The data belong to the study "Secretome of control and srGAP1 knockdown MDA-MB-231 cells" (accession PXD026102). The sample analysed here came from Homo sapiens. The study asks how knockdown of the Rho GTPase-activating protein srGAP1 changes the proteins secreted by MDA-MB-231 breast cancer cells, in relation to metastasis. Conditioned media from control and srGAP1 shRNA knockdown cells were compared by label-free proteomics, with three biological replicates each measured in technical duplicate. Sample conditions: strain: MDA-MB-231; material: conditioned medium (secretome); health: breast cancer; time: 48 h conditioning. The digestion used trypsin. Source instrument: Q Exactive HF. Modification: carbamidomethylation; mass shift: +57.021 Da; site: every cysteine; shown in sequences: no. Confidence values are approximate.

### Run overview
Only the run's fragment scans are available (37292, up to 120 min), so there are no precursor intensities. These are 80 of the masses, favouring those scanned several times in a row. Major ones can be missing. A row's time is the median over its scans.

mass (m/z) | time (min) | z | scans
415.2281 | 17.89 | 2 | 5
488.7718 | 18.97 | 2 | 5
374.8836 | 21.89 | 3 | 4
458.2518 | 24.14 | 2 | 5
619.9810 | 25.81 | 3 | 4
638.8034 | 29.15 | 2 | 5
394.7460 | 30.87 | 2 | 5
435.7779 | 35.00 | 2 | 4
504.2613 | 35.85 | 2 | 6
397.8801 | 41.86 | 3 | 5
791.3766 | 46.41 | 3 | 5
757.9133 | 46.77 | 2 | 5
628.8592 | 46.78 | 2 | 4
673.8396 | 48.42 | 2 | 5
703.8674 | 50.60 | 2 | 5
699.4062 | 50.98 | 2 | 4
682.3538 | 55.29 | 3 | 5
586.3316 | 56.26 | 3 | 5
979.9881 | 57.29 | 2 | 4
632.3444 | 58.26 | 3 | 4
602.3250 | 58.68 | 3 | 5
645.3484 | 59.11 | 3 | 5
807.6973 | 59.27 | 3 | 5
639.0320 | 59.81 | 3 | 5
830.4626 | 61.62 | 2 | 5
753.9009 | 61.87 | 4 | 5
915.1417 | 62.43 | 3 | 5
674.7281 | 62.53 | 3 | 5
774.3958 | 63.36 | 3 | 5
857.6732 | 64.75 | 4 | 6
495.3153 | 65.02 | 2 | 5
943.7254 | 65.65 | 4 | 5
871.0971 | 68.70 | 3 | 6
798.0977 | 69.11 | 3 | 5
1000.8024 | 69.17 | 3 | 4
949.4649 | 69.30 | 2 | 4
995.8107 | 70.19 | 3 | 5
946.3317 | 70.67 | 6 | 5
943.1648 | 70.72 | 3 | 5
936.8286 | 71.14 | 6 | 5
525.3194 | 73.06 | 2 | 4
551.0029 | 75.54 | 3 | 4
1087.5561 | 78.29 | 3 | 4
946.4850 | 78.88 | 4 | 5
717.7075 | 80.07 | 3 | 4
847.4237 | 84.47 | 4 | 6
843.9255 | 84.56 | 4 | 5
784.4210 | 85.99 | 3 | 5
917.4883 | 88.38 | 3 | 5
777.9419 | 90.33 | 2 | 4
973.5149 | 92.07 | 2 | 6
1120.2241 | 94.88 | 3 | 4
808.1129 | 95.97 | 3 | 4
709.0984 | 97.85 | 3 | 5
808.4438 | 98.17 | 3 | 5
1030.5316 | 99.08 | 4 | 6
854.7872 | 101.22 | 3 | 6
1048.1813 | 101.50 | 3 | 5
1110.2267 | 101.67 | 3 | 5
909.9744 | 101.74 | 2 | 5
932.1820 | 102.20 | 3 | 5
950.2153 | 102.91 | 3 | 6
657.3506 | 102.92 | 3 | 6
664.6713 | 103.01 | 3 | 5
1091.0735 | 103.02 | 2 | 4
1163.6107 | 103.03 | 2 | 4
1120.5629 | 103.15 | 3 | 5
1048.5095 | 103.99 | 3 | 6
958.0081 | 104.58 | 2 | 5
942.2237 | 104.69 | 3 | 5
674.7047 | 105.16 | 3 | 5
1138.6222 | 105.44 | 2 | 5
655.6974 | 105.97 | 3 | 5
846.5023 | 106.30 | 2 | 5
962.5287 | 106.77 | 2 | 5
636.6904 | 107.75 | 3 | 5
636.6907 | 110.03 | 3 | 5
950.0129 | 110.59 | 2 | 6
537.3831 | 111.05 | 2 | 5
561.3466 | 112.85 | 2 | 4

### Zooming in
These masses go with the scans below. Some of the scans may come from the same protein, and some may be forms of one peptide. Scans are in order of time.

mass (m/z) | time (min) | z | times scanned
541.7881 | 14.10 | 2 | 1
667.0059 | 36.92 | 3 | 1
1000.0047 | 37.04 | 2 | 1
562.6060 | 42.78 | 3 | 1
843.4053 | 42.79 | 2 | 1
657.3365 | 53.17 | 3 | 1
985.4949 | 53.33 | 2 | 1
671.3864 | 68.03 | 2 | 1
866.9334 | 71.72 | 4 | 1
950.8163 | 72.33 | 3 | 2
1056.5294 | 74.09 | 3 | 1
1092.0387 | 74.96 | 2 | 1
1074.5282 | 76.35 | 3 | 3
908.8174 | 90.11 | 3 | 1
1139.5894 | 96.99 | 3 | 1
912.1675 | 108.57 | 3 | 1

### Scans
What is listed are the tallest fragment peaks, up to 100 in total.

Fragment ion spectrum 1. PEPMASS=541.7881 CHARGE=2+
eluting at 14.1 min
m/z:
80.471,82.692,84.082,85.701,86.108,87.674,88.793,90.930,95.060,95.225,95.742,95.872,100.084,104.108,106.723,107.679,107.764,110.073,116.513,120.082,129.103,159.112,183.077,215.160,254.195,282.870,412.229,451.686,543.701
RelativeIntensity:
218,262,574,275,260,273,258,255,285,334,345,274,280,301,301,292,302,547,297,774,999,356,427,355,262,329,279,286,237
Best hit: none found

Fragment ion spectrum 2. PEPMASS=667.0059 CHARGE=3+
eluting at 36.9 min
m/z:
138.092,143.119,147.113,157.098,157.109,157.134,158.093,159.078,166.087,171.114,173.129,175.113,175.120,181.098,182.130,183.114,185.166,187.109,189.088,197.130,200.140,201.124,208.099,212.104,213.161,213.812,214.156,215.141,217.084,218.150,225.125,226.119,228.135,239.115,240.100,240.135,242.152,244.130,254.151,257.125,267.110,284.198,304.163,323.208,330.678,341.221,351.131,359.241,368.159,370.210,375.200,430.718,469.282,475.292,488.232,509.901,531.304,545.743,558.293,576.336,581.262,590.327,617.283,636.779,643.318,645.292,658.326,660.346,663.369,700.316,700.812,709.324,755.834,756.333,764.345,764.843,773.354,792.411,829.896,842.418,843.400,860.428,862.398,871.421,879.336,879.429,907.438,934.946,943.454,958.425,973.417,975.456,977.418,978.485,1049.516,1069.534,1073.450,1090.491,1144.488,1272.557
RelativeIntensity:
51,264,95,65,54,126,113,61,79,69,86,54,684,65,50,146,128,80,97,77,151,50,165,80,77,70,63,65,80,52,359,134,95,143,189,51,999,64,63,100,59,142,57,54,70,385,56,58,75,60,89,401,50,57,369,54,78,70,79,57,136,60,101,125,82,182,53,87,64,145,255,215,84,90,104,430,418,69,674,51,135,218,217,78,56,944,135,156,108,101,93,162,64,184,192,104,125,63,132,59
Best hit: IQVLQQQADDAEERAER
Assignment confidence: high
From: Isoform 2 of Tropomyosin alpha-3 chain (TPM3, P06753-2) (or a close relative)
Annotation:
242.152	b2
879.429	y15++
175.120	y1
829.896	y14++
764.843	y13-NH3++
773.354	y13++
430.718	y7++
341.221	b3
488.232	y8++
225.125	b2-NH3
700.812	y12-NH3++
860.428	y7
709.324	y12++
645.292	y11++
975.456	y8
934.946	y16-NH3++
200.140	int(QV-CO)
700.316	y12-H2O++
581.262	y10++
843.400	y7-NH3
1144.488	y10-NH3
185.166	int(VL-CO)
1073.450	y9-NH3
636.779	y11-NH3++
158.093	y1-NH3
943.454	y16++
764.345	y13-H2O++
958.425	y8-NH3
257.125	int(QQ)
228.135	int(QV)
375.200	y3
660.346	y5
643.318	y5-NH3
531.304	y4
213.161	int(VL)
545.743	y9++
330.678	y5++
214.156	a2
1090.491	y9
370.210	int(LQQ)
1272.557	y11-NH3
304.163	y2
323.208	b3-H2O
157.109	y1-H2O
842.418	y7-H2O
469.282	int(QVLQ)
Looks chimeric with: GILAADESTGSIAK, charge 2, m/z 666.86; its peaks: y1 147.113, b2 171.114, y2 218.150, b3 284.198, y5 475.292, y6 576.336, y7 663.369, y8 792.411, y9 907.438, y10 978.485, y11 1049.516

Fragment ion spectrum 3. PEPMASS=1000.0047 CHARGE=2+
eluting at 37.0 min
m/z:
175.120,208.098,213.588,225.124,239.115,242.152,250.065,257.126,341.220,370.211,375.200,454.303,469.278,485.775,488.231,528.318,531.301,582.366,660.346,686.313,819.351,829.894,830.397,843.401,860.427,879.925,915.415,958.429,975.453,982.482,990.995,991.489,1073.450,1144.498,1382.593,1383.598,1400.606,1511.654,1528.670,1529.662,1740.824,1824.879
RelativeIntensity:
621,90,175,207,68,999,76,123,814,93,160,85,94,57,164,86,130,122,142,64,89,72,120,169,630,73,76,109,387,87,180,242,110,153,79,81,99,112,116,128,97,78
The same neutral mass as scan 2, in a different charge state and at about the same time. The peaks in common include that scan's y1, y3, y4, y5, y7, y8, y8++ and y14++.
Best hit: IQVLQQQADDAEERAER
Assignment confidence: high
From: Isoform 2 of Tropomyosin alpha-3 chain (TPM3, P06753-2) (or a close relative)
Annotation:
242.152	b2
341.220	b3
860.427	y7
175.120	y1
975.453	y8
991.489	precursor-NH3++
225.124	b2-NH3
990.995	precursor-H2O++
843.401	y7-NH3
488.231	y8++
375.200	y3
1144.498	y10-NH3
660.346	y5
531.301	y4
1529.662	y13-NH3 13C
257.126	int(QQ)
582.366	b5
830.397	y14++ 13C
1528.670	y13-NH3
1073.450	y9-NH3
958.429	y8-NH3
1400.606	y12-NH3
1740.824	y15-NH3
469.278	int(QVLQ)
370.211	int(LQQ)
454.303	b4
1824.879	b16
829.894	y14++

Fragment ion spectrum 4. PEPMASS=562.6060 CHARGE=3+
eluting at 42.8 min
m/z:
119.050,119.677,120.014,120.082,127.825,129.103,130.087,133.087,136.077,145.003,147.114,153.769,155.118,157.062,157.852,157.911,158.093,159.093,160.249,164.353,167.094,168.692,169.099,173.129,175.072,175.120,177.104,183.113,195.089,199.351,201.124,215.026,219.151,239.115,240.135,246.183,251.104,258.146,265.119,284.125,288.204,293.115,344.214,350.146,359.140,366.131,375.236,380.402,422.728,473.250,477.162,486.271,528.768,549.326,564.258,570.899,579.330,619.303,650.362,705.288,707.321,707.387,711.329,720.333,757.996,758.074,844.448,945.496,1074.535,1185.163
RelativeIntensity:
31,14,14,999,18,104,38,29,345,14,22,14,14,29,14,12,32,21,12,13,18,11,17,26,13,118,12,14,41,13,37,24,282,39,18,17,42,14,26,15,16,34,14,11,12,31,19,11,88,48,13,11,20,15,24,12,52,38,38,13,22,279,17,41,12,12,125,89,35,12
Best hit: FVSDYETHGAGFSIR
Assignment confidence: high
From: Neuropilin-1 (NRP1, O14786)
Annotation:
120.082	imm(F)
136.077	imm(Y)
219.151	a2
707.387	y7
844.448	y8
175.120	y1
945.496	y9
422.728	y8++
579.330	y5
473.250	y9++
195.089	int(HG)
720.333	y13++
239.115	int(TH)
619.303	y11++
650.362	y6
201.124	int(SI)
1074.535	y10
293.115	int(YE)
158.093	y1-NH3
366.131	int(SDY)
265.119	int(YE-CO)
173.129	int(SI-CO)
528.768	y10-H2O++
375.236	y3
167.094	int(HG-CO)
711.329	y13-H2O++
288.204	y2
183.113	int(SI-H2O)

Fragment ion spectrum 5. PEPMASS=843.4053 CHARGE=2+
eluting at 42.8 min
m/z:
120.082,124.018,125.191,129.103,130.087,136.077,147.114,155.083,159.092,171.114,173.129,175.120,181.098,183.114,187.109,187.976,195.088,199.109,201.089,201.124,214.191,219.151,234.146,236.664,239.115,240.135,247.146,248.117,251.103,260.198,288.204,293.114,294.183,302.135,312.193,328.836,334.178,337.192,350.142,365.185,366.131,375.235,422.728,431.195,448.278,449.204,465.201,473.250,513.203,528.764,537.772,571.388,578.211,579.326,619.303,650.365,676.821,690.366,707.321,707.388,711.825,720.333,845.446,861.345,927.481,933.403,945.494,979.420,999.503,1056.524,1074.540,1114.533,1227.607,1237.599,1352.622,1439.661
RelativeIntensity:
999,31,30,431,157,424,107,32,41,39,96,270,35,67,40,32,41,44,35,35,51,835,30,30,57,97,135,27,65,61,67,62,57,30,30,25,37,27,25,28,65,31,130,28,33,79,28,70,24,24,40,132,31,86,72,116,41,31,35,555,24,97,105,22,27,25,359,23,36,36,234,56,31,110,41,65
Same neutral mass as scan 4, in a different charge state and at about the same time. The peaks in common include scan 4's y6, y7, y8++, y9, y9++, y10, y11++ and y13++.
Best hit: FVSDYETHGAGFSIR
Assignment confidence: high
From: Neuropilin-1 (NRP1, O14786)
Annotation:
120.082	imm(F)
219.151	a2
707.388	y7
136.077	imm(Y)
945.494	y9
175.120	y1
1074.540	y10
247.146	b2
422.728	y8++
650.365	y6
1237.599	y11
720.333	y13++
173.129	int(SI-CO)
579.326	y5
449.204	b4
619.303	y11++
473.250	y9++
288.204	y2
183.114	int(SI-H2O)
1439.661	y13
366.131	int(SDY)
293.114	int(YE)
239.115	int(TH)
1352.622	y12
195.088	int(HG)
676.821	y12++
537.772	y10++
187.109	int(VS)
334.178	b3
1056.524	y10-H2O
201.124	int(SI)
375.235	y3
690.366	y7-NH3
302.135	int(VSD)
431.195	b4-H2O
465.201	int(VSDY)
927.481	y9-H2O
711.825	y13-NH3++
528.764	y10-H2O++
979.420	b8

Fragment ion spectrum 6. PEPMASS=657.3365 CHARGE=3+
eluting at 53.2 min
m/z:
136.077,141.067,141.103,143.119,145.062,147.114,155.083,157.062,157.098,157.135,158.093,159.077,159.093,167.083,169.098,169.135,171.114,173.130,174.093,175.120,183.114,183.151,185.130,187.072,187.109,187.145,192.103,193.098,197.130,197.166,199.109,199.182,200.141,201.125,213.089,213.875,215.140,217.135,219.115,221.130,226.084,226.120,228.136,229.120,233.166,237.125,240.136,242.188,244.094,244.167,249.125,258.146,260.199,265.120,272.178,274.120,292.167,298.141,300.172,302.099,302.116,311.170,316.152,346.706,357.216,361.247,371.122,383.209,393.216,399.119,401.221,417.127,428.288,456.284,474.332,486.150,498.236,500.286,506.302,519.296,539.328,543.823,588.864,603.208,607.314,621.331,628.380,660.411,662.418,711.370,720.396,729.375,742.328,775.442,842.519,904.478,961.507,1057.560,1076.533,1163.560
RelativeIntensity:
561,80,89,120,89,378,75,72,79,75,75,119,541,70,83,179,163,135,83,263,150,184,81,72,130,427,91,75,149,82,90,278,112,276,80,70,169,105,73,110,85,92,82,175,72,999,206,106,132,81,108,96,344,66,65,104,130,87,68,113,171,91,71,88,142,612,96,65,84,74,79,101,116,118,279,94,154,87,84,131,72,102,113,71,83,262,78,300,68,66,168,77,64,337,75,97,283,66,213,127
Best hit: TYKIDVSSN(deam)GEDWITIK
Assignment confidence: fairly high
From: Neuropilin-1 (NRP1, O14786)
Annotation:
237.125	a2
361.247	y3
136.077	imm(Y)
159.093	imm(W)
147.114	y1
260.199	y2
775.442	y6
660.411	y5
961.507	y8
474.332	y4
621.331	b5
1076.533	y9
720.396	b6
357.216	int(KID)
1163.560	y10
456.284	int(KIDV)
302.099	int(N(deam)GE)
242.188	y2-H2O
417.127	int(N(deam)GED)
904.478	y7
311.170	b5++
393.216	b3
506.302	b4
401.221	int(WIT)
265.120	b2
383.209	int(WIT-H2O)

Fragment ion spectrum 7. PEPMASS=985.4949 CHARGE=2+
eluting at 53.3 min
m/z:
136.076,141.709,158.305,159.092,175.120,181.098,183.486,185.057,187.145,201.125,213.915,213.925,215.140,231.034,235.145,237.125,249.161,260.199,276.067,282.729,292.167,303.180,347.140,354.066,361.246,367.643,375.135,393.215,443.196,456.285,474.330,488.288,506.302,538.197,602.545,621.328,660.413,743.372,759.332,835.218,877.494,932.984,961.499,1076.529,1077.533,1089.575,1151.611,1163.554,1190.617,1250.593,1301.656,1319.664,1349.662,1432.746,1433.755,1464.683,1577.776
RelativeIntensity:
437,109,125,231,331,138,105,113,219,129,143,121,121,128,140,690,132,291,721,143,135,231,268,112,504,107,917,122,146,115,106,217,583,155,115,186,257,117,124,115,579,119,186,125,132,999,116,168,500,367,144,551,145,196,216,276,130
Same neutral mass as scan 6, in a different charge state and at about the same time. Recurring here: scan 6's b5, y2, y3, y4, y5, y8, y9 and y10.
Best hit: TYKIDVSSN(deam)GEDWITIK
Assignment confidence: high
From: Neuropilin-1 (NRP1, O14786)
Annotation:
237.125	a2
506.302	b4
361.246	y3
136.076	imm(Y)
1250.593	y11
260.199	y2
1464.683	y13
660.413	y5
159.092	imm(W)
488.288	b4-H2O
621.328	b5
961.499	y8
1163.554	y10
1349.662	y12
1077.533	y9 13C
1577.776	y14
1076.529	y9
393.215	b3
456.285	int(KIDV)
474.330	y4

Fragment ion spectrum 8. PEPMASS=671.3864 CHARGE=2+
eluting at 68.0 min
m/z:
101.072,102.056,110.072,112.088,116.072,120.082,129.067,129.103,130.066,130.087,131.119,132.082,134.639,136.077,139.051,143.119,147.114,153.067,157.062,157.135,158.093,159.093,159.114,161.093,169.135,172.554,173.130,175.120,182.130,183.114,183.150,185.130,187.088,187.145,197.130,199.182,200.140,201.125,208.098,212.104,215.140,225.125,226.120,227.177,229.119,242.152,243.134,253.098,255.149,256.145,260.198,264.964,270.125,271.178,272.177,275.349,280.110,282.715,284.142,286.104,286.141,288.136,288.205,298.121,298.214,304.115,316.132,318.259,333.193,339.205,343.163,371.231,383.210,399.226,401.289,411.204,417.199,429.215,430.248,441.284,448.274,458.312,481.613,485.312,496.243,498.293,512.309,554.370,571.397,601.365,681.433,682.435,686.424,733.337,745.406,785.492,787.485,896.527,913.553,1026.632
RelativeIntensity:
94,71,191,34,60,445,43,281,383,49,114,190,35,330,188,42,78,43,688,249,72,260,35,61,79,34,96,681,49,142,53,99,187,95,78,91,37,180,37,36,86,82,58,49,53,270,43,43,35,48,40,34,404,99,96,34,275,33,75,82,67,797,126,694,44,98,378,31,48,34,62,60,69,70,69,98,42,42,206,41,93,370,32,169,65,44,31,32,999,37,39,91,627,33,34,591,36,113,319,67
Best hit: EWIQVDLGLLR
Assignment confidence: high
From: Neuropilin-1 (NRP1, O14786)
Annotation:
571.397	y5
288.136	a2
298.121	b2-H2O
175.120	y1
686.424	y6
785.492	y7
316.132	b2
458.312	y4
913.553	y8
242.152	int(IQ)
159.093	imm(W)
201.125	int(DL-CO)
288.205	y2
896.527	y8-NH3
271.178	y2-NH3
411.204	b3-H2O
101.072	imm(Q)
448.274	y8-H2O++
199.182	int(LL-CO)
158.093	y1-NH3
102.056	a1
399.226	int(DLGL)
401.289	y3
1026.632	y9
286.141	int(DLG)
343.163	int(QVD)
229.119	int(DL)
227.177	int(LL)
429.215	b3
441.284	y4-NH3
112.088	imm(R-NH3)
554.370	y5-NH3

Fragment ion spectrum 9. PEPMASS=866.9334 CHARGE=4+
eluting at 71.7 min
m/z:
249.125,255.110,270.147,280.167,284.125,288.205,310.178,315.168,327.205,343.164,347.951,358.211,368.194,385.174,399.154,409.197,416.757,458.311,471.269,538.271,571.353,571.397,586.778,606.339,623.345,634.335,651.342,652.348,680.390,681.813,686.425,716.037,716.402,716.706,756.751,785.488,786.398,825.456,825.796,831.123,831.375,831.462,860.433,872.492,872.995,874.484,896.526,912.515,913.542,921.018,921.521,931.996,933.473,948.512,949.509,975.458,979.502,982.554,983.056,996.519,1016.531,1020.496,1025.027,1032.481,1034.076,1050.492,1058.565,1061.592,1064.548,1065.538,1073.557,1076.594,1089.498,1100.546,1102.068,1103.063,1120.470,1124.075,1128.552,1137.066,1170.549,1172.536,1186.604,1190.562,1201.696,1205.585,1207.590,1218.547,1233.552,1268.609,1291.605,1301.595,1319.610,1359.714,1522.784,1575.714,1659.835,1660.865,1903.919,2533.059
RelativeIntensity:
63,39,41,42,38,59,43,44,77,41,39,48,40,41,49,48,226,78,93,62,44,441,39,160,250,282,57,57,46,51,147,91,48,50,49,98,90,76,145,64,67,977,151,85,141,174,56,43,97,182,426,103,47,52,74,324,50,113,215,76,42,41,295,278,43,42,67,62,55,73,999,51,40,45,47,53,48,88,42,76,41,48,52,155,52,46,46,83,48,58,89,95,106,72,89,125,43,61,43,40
Against scan 8, this peptide measures about 2122.95 Da heavier. The peaks in common include scan 8's y2, y4, y5, y6, y7 and y8.
Best hit: SRLNYPEN(deam)GWTPGEDSYREWIQVDLGLLR
Assignment confidence: high
From: Neuropilin-1 (NRP1, O14786)
Annotation:
1073.557	y18++
571.397	y5
975.458	b8
1025.027	y17++
634.335	b5
1032.481	b9
874.484	y14++
606.339	a5
860.433	b7
686.425	y6
1319.610	b11
931.996	y15++
785.488	y7
913.542	y8
1301.595	b11-H2O
471.269	b4
716.037	y18+++
1291.605	a11
1124.075	y19++
458.311	y4
996.519	y16++
288.205	y2
896.526	y8-NH3
1064.548	y18-H2O++
399.154	int(PEN(deam)G)
343.164	int(QVD)
385.174	int(TPGE)
284.125	int(PGE)

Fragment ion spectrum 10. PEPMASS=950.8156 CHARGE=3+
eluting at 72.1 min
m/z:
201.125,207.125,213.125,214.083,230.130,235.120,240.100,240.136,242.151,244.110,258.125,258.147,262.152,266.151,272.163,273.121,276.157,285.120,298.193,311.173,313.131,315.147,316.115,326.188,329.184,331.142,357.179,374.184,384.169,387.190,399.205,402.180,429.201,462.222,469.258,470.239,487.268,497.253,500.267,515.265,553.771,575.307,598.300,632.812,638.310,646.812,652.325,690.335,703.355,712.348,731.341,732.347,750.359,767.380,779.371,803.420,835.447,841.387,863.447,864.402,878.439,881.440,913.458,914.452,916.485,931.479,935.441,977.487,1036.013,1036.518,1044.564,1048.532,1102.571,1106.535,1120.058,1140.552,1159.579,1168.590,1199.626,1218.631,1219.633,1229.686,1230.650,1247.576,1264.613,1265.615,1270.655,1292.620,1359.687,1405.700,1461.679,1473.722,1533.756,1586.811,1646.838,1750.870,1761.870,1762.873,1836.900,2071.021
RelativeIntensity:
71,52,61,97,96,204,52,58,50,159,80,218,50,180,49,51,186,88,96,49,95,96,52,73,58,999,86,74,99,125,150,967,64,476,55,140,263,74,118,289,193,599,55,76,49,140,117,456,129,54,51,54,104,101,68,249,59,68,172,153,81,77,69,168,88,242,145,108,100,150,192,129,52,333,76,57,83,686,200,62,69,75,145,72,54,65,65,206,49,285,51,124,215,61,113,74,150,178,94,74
Best hit: SGWALPPAPHSYINEWLQIDLGEEK
Assignment confidence: high
From: Neuropilin-1 (NRP1, O14786)
Annotation:
331.142	b3
402.180	b4
1168.590	y20++
575.307	y5
462.222	y4
690.335	y6
515.265	b5
487.268	a5
803.420	y7
931.479	y8
258.147	y2-H2O
235.120	int(PH)
1044.564	y9
276.157	y2
266.151	int(PPA)
914.452	y8-NH3
244.110	int(GW)
1036.518	y17++ 13C
1230.650	y10
387.190	y3-H2O
1473.722	y12
500.267	int(PPAPH)
1036.013	y17++
384.169	b4-H2O
230.130	int(WA-CO)
315.147	int(GWA)
313.131	b3-H2O
1836.900	y15
357.179	int(INE)
1159.579	y20-H2O++
258.125	int(WA)
632.812	b12++
1120.058	y19++
497.253	b5-H2O
374.184	a4
2071.021	y17
1265.615	b12 13C
429.201	int(LGEE)
1586.811	y13
598.300	int(PHSYI)
712.348	int(PHSYIN)
1264.613	b12
316.115	int(GEE)
207.125	int(PH-CO)
242.151	int(LQ)
1359.687	y11

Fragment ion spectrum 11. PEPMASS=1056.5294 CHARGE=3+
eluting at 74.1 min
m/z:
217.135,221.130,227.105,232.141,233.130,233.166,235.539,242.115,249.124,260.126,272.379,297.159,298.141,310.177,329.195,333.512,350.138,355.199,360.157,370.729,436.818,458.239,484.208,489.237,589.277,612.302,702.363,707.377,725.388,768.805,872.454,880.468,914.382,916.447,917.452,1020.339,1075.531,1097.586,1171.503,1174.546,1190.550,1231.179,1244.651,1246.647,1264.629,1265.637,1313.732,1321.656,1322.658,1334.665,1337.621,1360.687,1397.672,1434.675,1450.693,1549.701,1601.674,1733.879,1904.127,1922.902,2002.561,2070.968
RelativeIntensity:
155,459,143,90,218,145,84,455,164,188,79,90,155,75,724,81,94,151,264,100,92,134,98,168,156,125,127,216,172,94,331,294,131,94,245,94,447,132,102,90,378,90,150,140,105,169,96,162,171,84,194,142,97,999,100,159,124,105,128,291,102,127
Best hit: TASLPEAGEKLFPYLDPFDSASQLMEPGR with an M+1 precursor
Assignment confidence: high
From: Iduronate 2-sulfatase (IDS, P22304)
Annotation:
1434.675	y13
329.195	y3
242.115	b3-H2O
1075.531	y10
1190.550	y11
1922.902	y17
360.157	int(DPF)
917.452	y8
1337.621	y12
260.126	b3
489.237	int(PYLD)
1549.701	y14
589.277	y5
298.141	int(PEA)
355.199	b4-H2O
1244.651	b12
227.105	int(PE)
458.239	y4
1097.586	b11
702.363	y6
612.302	int(PEAGEK)
484.208	int(PEAGE)
1397.672	y25++
350.138	int(FDS)
232.141	y2

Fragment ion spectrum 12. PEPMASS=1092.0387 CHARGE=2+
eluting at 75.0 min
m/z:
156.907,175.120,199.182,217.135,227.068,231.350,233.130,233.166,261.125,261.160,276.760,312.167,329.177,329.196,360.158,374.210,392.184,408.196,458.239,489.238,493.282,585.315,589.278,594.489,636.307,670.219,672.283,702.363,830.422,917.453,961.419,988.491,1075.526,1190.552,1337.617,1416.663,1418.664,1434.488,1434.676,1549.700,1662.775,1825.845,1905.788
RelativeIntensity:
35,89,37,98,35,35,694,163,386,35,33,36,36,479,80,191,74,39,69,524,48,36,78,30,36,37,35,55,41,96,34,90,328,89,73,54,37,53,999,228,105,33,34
Best hit: LFPYLDPFDSASQLMEPGR
Assignment confidence: high
From: Iduronate 2-sulfatase (IDS, P22304)
Annotation:
1434.676	y13
233.130	int(PY-CO)
489.238	int(PYLD)
329.196	y3
261.125	int(PY)
1075.526	y10
1549.700	y14
374.210	int(PYL)
233.166	a2
1662.775	y15
917.453	y8
988.491	y9
1190.552	y11
175.120	y1
360.158	int(DPF)
589.278	y5
392.184	int(YLD)
1337.617	y12
458.239	y4
702.363	y6
1416.663	y13-H2O
830.422	y7
408.196	int(FPY)
312.167	y3-NH3
261.160	b2
1825.845	y16

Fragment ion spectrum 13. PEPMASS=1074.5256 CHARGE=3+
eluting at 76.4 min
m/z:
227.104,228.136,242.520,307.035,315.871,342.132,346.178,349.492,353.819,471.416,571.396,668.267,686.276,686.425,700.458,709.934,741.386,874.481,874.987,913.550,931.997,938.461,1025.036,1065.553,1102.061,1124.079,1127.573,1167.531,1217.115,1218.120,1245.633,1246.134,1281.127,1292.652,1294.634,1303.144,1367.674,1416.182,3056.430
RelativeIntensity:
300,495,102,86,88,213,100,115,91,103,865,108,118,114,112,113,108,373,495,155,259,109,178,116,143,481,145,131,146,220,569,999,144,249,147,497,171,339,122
Relative to scan 9, the neutral mass is about 243.15 Da lighter. The peaks in common include that scan's y5, y6, y8, y14++, y15++, y17++ and y19++.
Best hit: LNYPEN(deam)GWTPGEDSYREWIQVDLGLLR
Assignment confidence: high
From: Neuropilin-1 (NRP1, O14786)
Annotation:
1246.134	y21++ 13C
571.396	y5
1245.633	y21++
1303.144	y22++
228.136	b2
874.987	y14++ 13C
1124.079	y19++
874.481	y14++
1416.182	y24++
227.104	int(PE)
931.997	y15++
342.132	int(PEN(deam))
1025.036	y17++
1367.674	y23++
913.550	y8
1294.634	y22-NH3++
1217.115	y20++
686.425	y6

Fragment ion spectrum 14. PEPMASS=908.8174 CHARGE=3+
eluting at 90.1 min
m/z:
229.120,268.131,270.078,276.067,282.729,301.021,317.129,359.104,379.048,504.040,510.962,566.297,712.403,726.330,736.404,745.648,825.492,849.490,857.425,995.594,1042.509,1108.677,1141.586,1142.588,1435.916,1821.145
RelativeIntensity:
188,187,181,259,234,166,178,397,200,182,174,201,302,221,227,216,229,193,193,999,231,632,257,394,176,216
Best hit: (fo)-EKVETELQGVCDTVLGLLDSHLIK
Assignment confidence: low
From: 14-3-3 protein sigma (SFN, P31947), if the peptide is right
Annotation:
995.594	y9
1108.677	y10
712.403	y6
276.067	int(CD)
1141.586	b10
1042.509	b9
825.492	y7
726.330	b6-H2O
857.425	b7
229.120	int(VE)
268.131	b2-H2O
317.129	int(GVC)

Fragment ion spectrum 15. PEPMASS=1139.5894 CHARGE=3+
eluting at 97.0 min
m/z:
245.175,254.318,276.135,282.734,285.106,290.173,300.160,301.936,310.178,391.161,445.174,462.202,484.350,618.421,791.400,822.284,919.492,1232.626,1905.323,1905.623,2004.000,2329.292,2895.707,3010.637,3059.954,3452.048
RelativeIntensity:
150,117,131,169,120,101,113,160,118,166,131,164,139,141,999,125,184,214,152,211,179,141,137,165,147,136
Best hit: FQDALEPLLSWLADTEELIANQKPPSAEYK
Assignment confidence: fairly high
From: Microtubule-actin cross-linking factor 1, isoforms 1/2/3/4/5 (MACF1, Q9UPN3)
Annotation:
791.400	y7
1232.626	y11
919.492	y8
2004.000	y18
391.161	b3
462.202	b4
276.135	b2
445.174	b4-NH3
310.178	y2

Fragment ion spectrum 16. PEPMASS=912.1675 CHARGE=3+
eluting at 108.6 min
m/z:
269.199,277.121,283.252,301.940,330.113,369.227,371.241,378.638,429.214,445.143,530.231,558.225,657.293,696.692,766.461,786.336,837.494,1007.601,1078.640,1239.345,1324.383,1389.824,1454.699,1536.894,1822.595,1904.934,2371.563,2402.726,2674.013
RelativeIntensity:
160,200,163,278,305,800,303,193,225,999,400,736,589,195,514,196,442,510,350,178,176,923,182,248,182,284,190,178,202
Best hit: (pyro)-QSMDLVELVSLFPTLAGLAGLQVPPR
Assignment confidence: fairly high
From: Iduronate 2-sulfatase (IDS, P22304)
Annotation:
445.143	b4
1389.824	y14
369.227	y3
558.225	b5
657.293	b6
766.461	y7
1007.601	y10
837.494	y8
530.231	a5
1078.640	y11
330.113	b3
1536.894	y15
786.336	b7

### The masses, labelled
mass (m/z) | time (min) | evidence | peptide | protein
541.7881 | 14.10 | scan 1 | unassigned | -
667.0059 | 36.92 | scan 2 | IQVLQQQADDAEERAER | TPM3 (or a close relative)
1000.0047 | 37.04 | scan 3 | IQVLQQQADDAEERAER | TPM3 (or a close relative)
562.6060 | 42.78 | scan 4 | FVSDYETHGAGFSIR | NRP1
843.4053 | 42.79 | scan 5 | FVSDYETHGAGFSIR | NRP1
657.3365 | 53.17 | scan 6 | TYKIDVSSN(deam)GEDWITIK | NRP1
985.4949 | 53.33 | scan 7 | TYKIDVSSN(deam)GEDWITIK | NRP1
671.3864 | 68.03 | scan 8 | EWIQVDLGLLR | NRP1
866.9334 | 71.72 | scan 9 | SRLNYPEN(deam)GWTPGEDSYREWIQVDLGLLR | NRP1
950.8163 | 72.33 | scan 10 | SGWALPPAPHSYINEWLQIDLGEEK | NRP1
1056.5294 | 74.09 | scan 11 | TASLPEAGEKLFPYLDPFDSASQLMEPGR with an M+1 precursor | IDS
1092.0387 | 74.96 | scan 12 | LFPYLDPFDSASQLMEPGR | IDS
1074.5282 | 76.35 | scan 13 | LNYPEN(deam)GWTPGEDSYREWIQVDLGLLR | NRP1
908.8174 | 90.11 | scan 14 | (fo)-EKVETELQGVCDTVLGLLDSHLIK (only a guess) | SFN, if the peptide is right
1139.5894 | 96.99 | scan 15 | FQDALEPLLSWLADTEELIANQKPPSAEYK | MACF1
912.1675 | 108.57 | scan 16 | (pyro)-QSMDLVELVSLFPTLAGLAGLQVPPR | IDS

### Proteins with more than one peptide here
- Scans 4, 5, 6, 7, 8, 9, 10 and 13: 6 peptides of Neuropilin-1 (NRP1, O14786). These scans cover residues 123-137, 306-334, 357-373 and 469-493 of its 923 residues.
- Scans 11, 12 and 16: 3 peptides of Iduronate 2-sulfatase (IDS, P22304). These scans cover residues 367-421 of its 550 residues.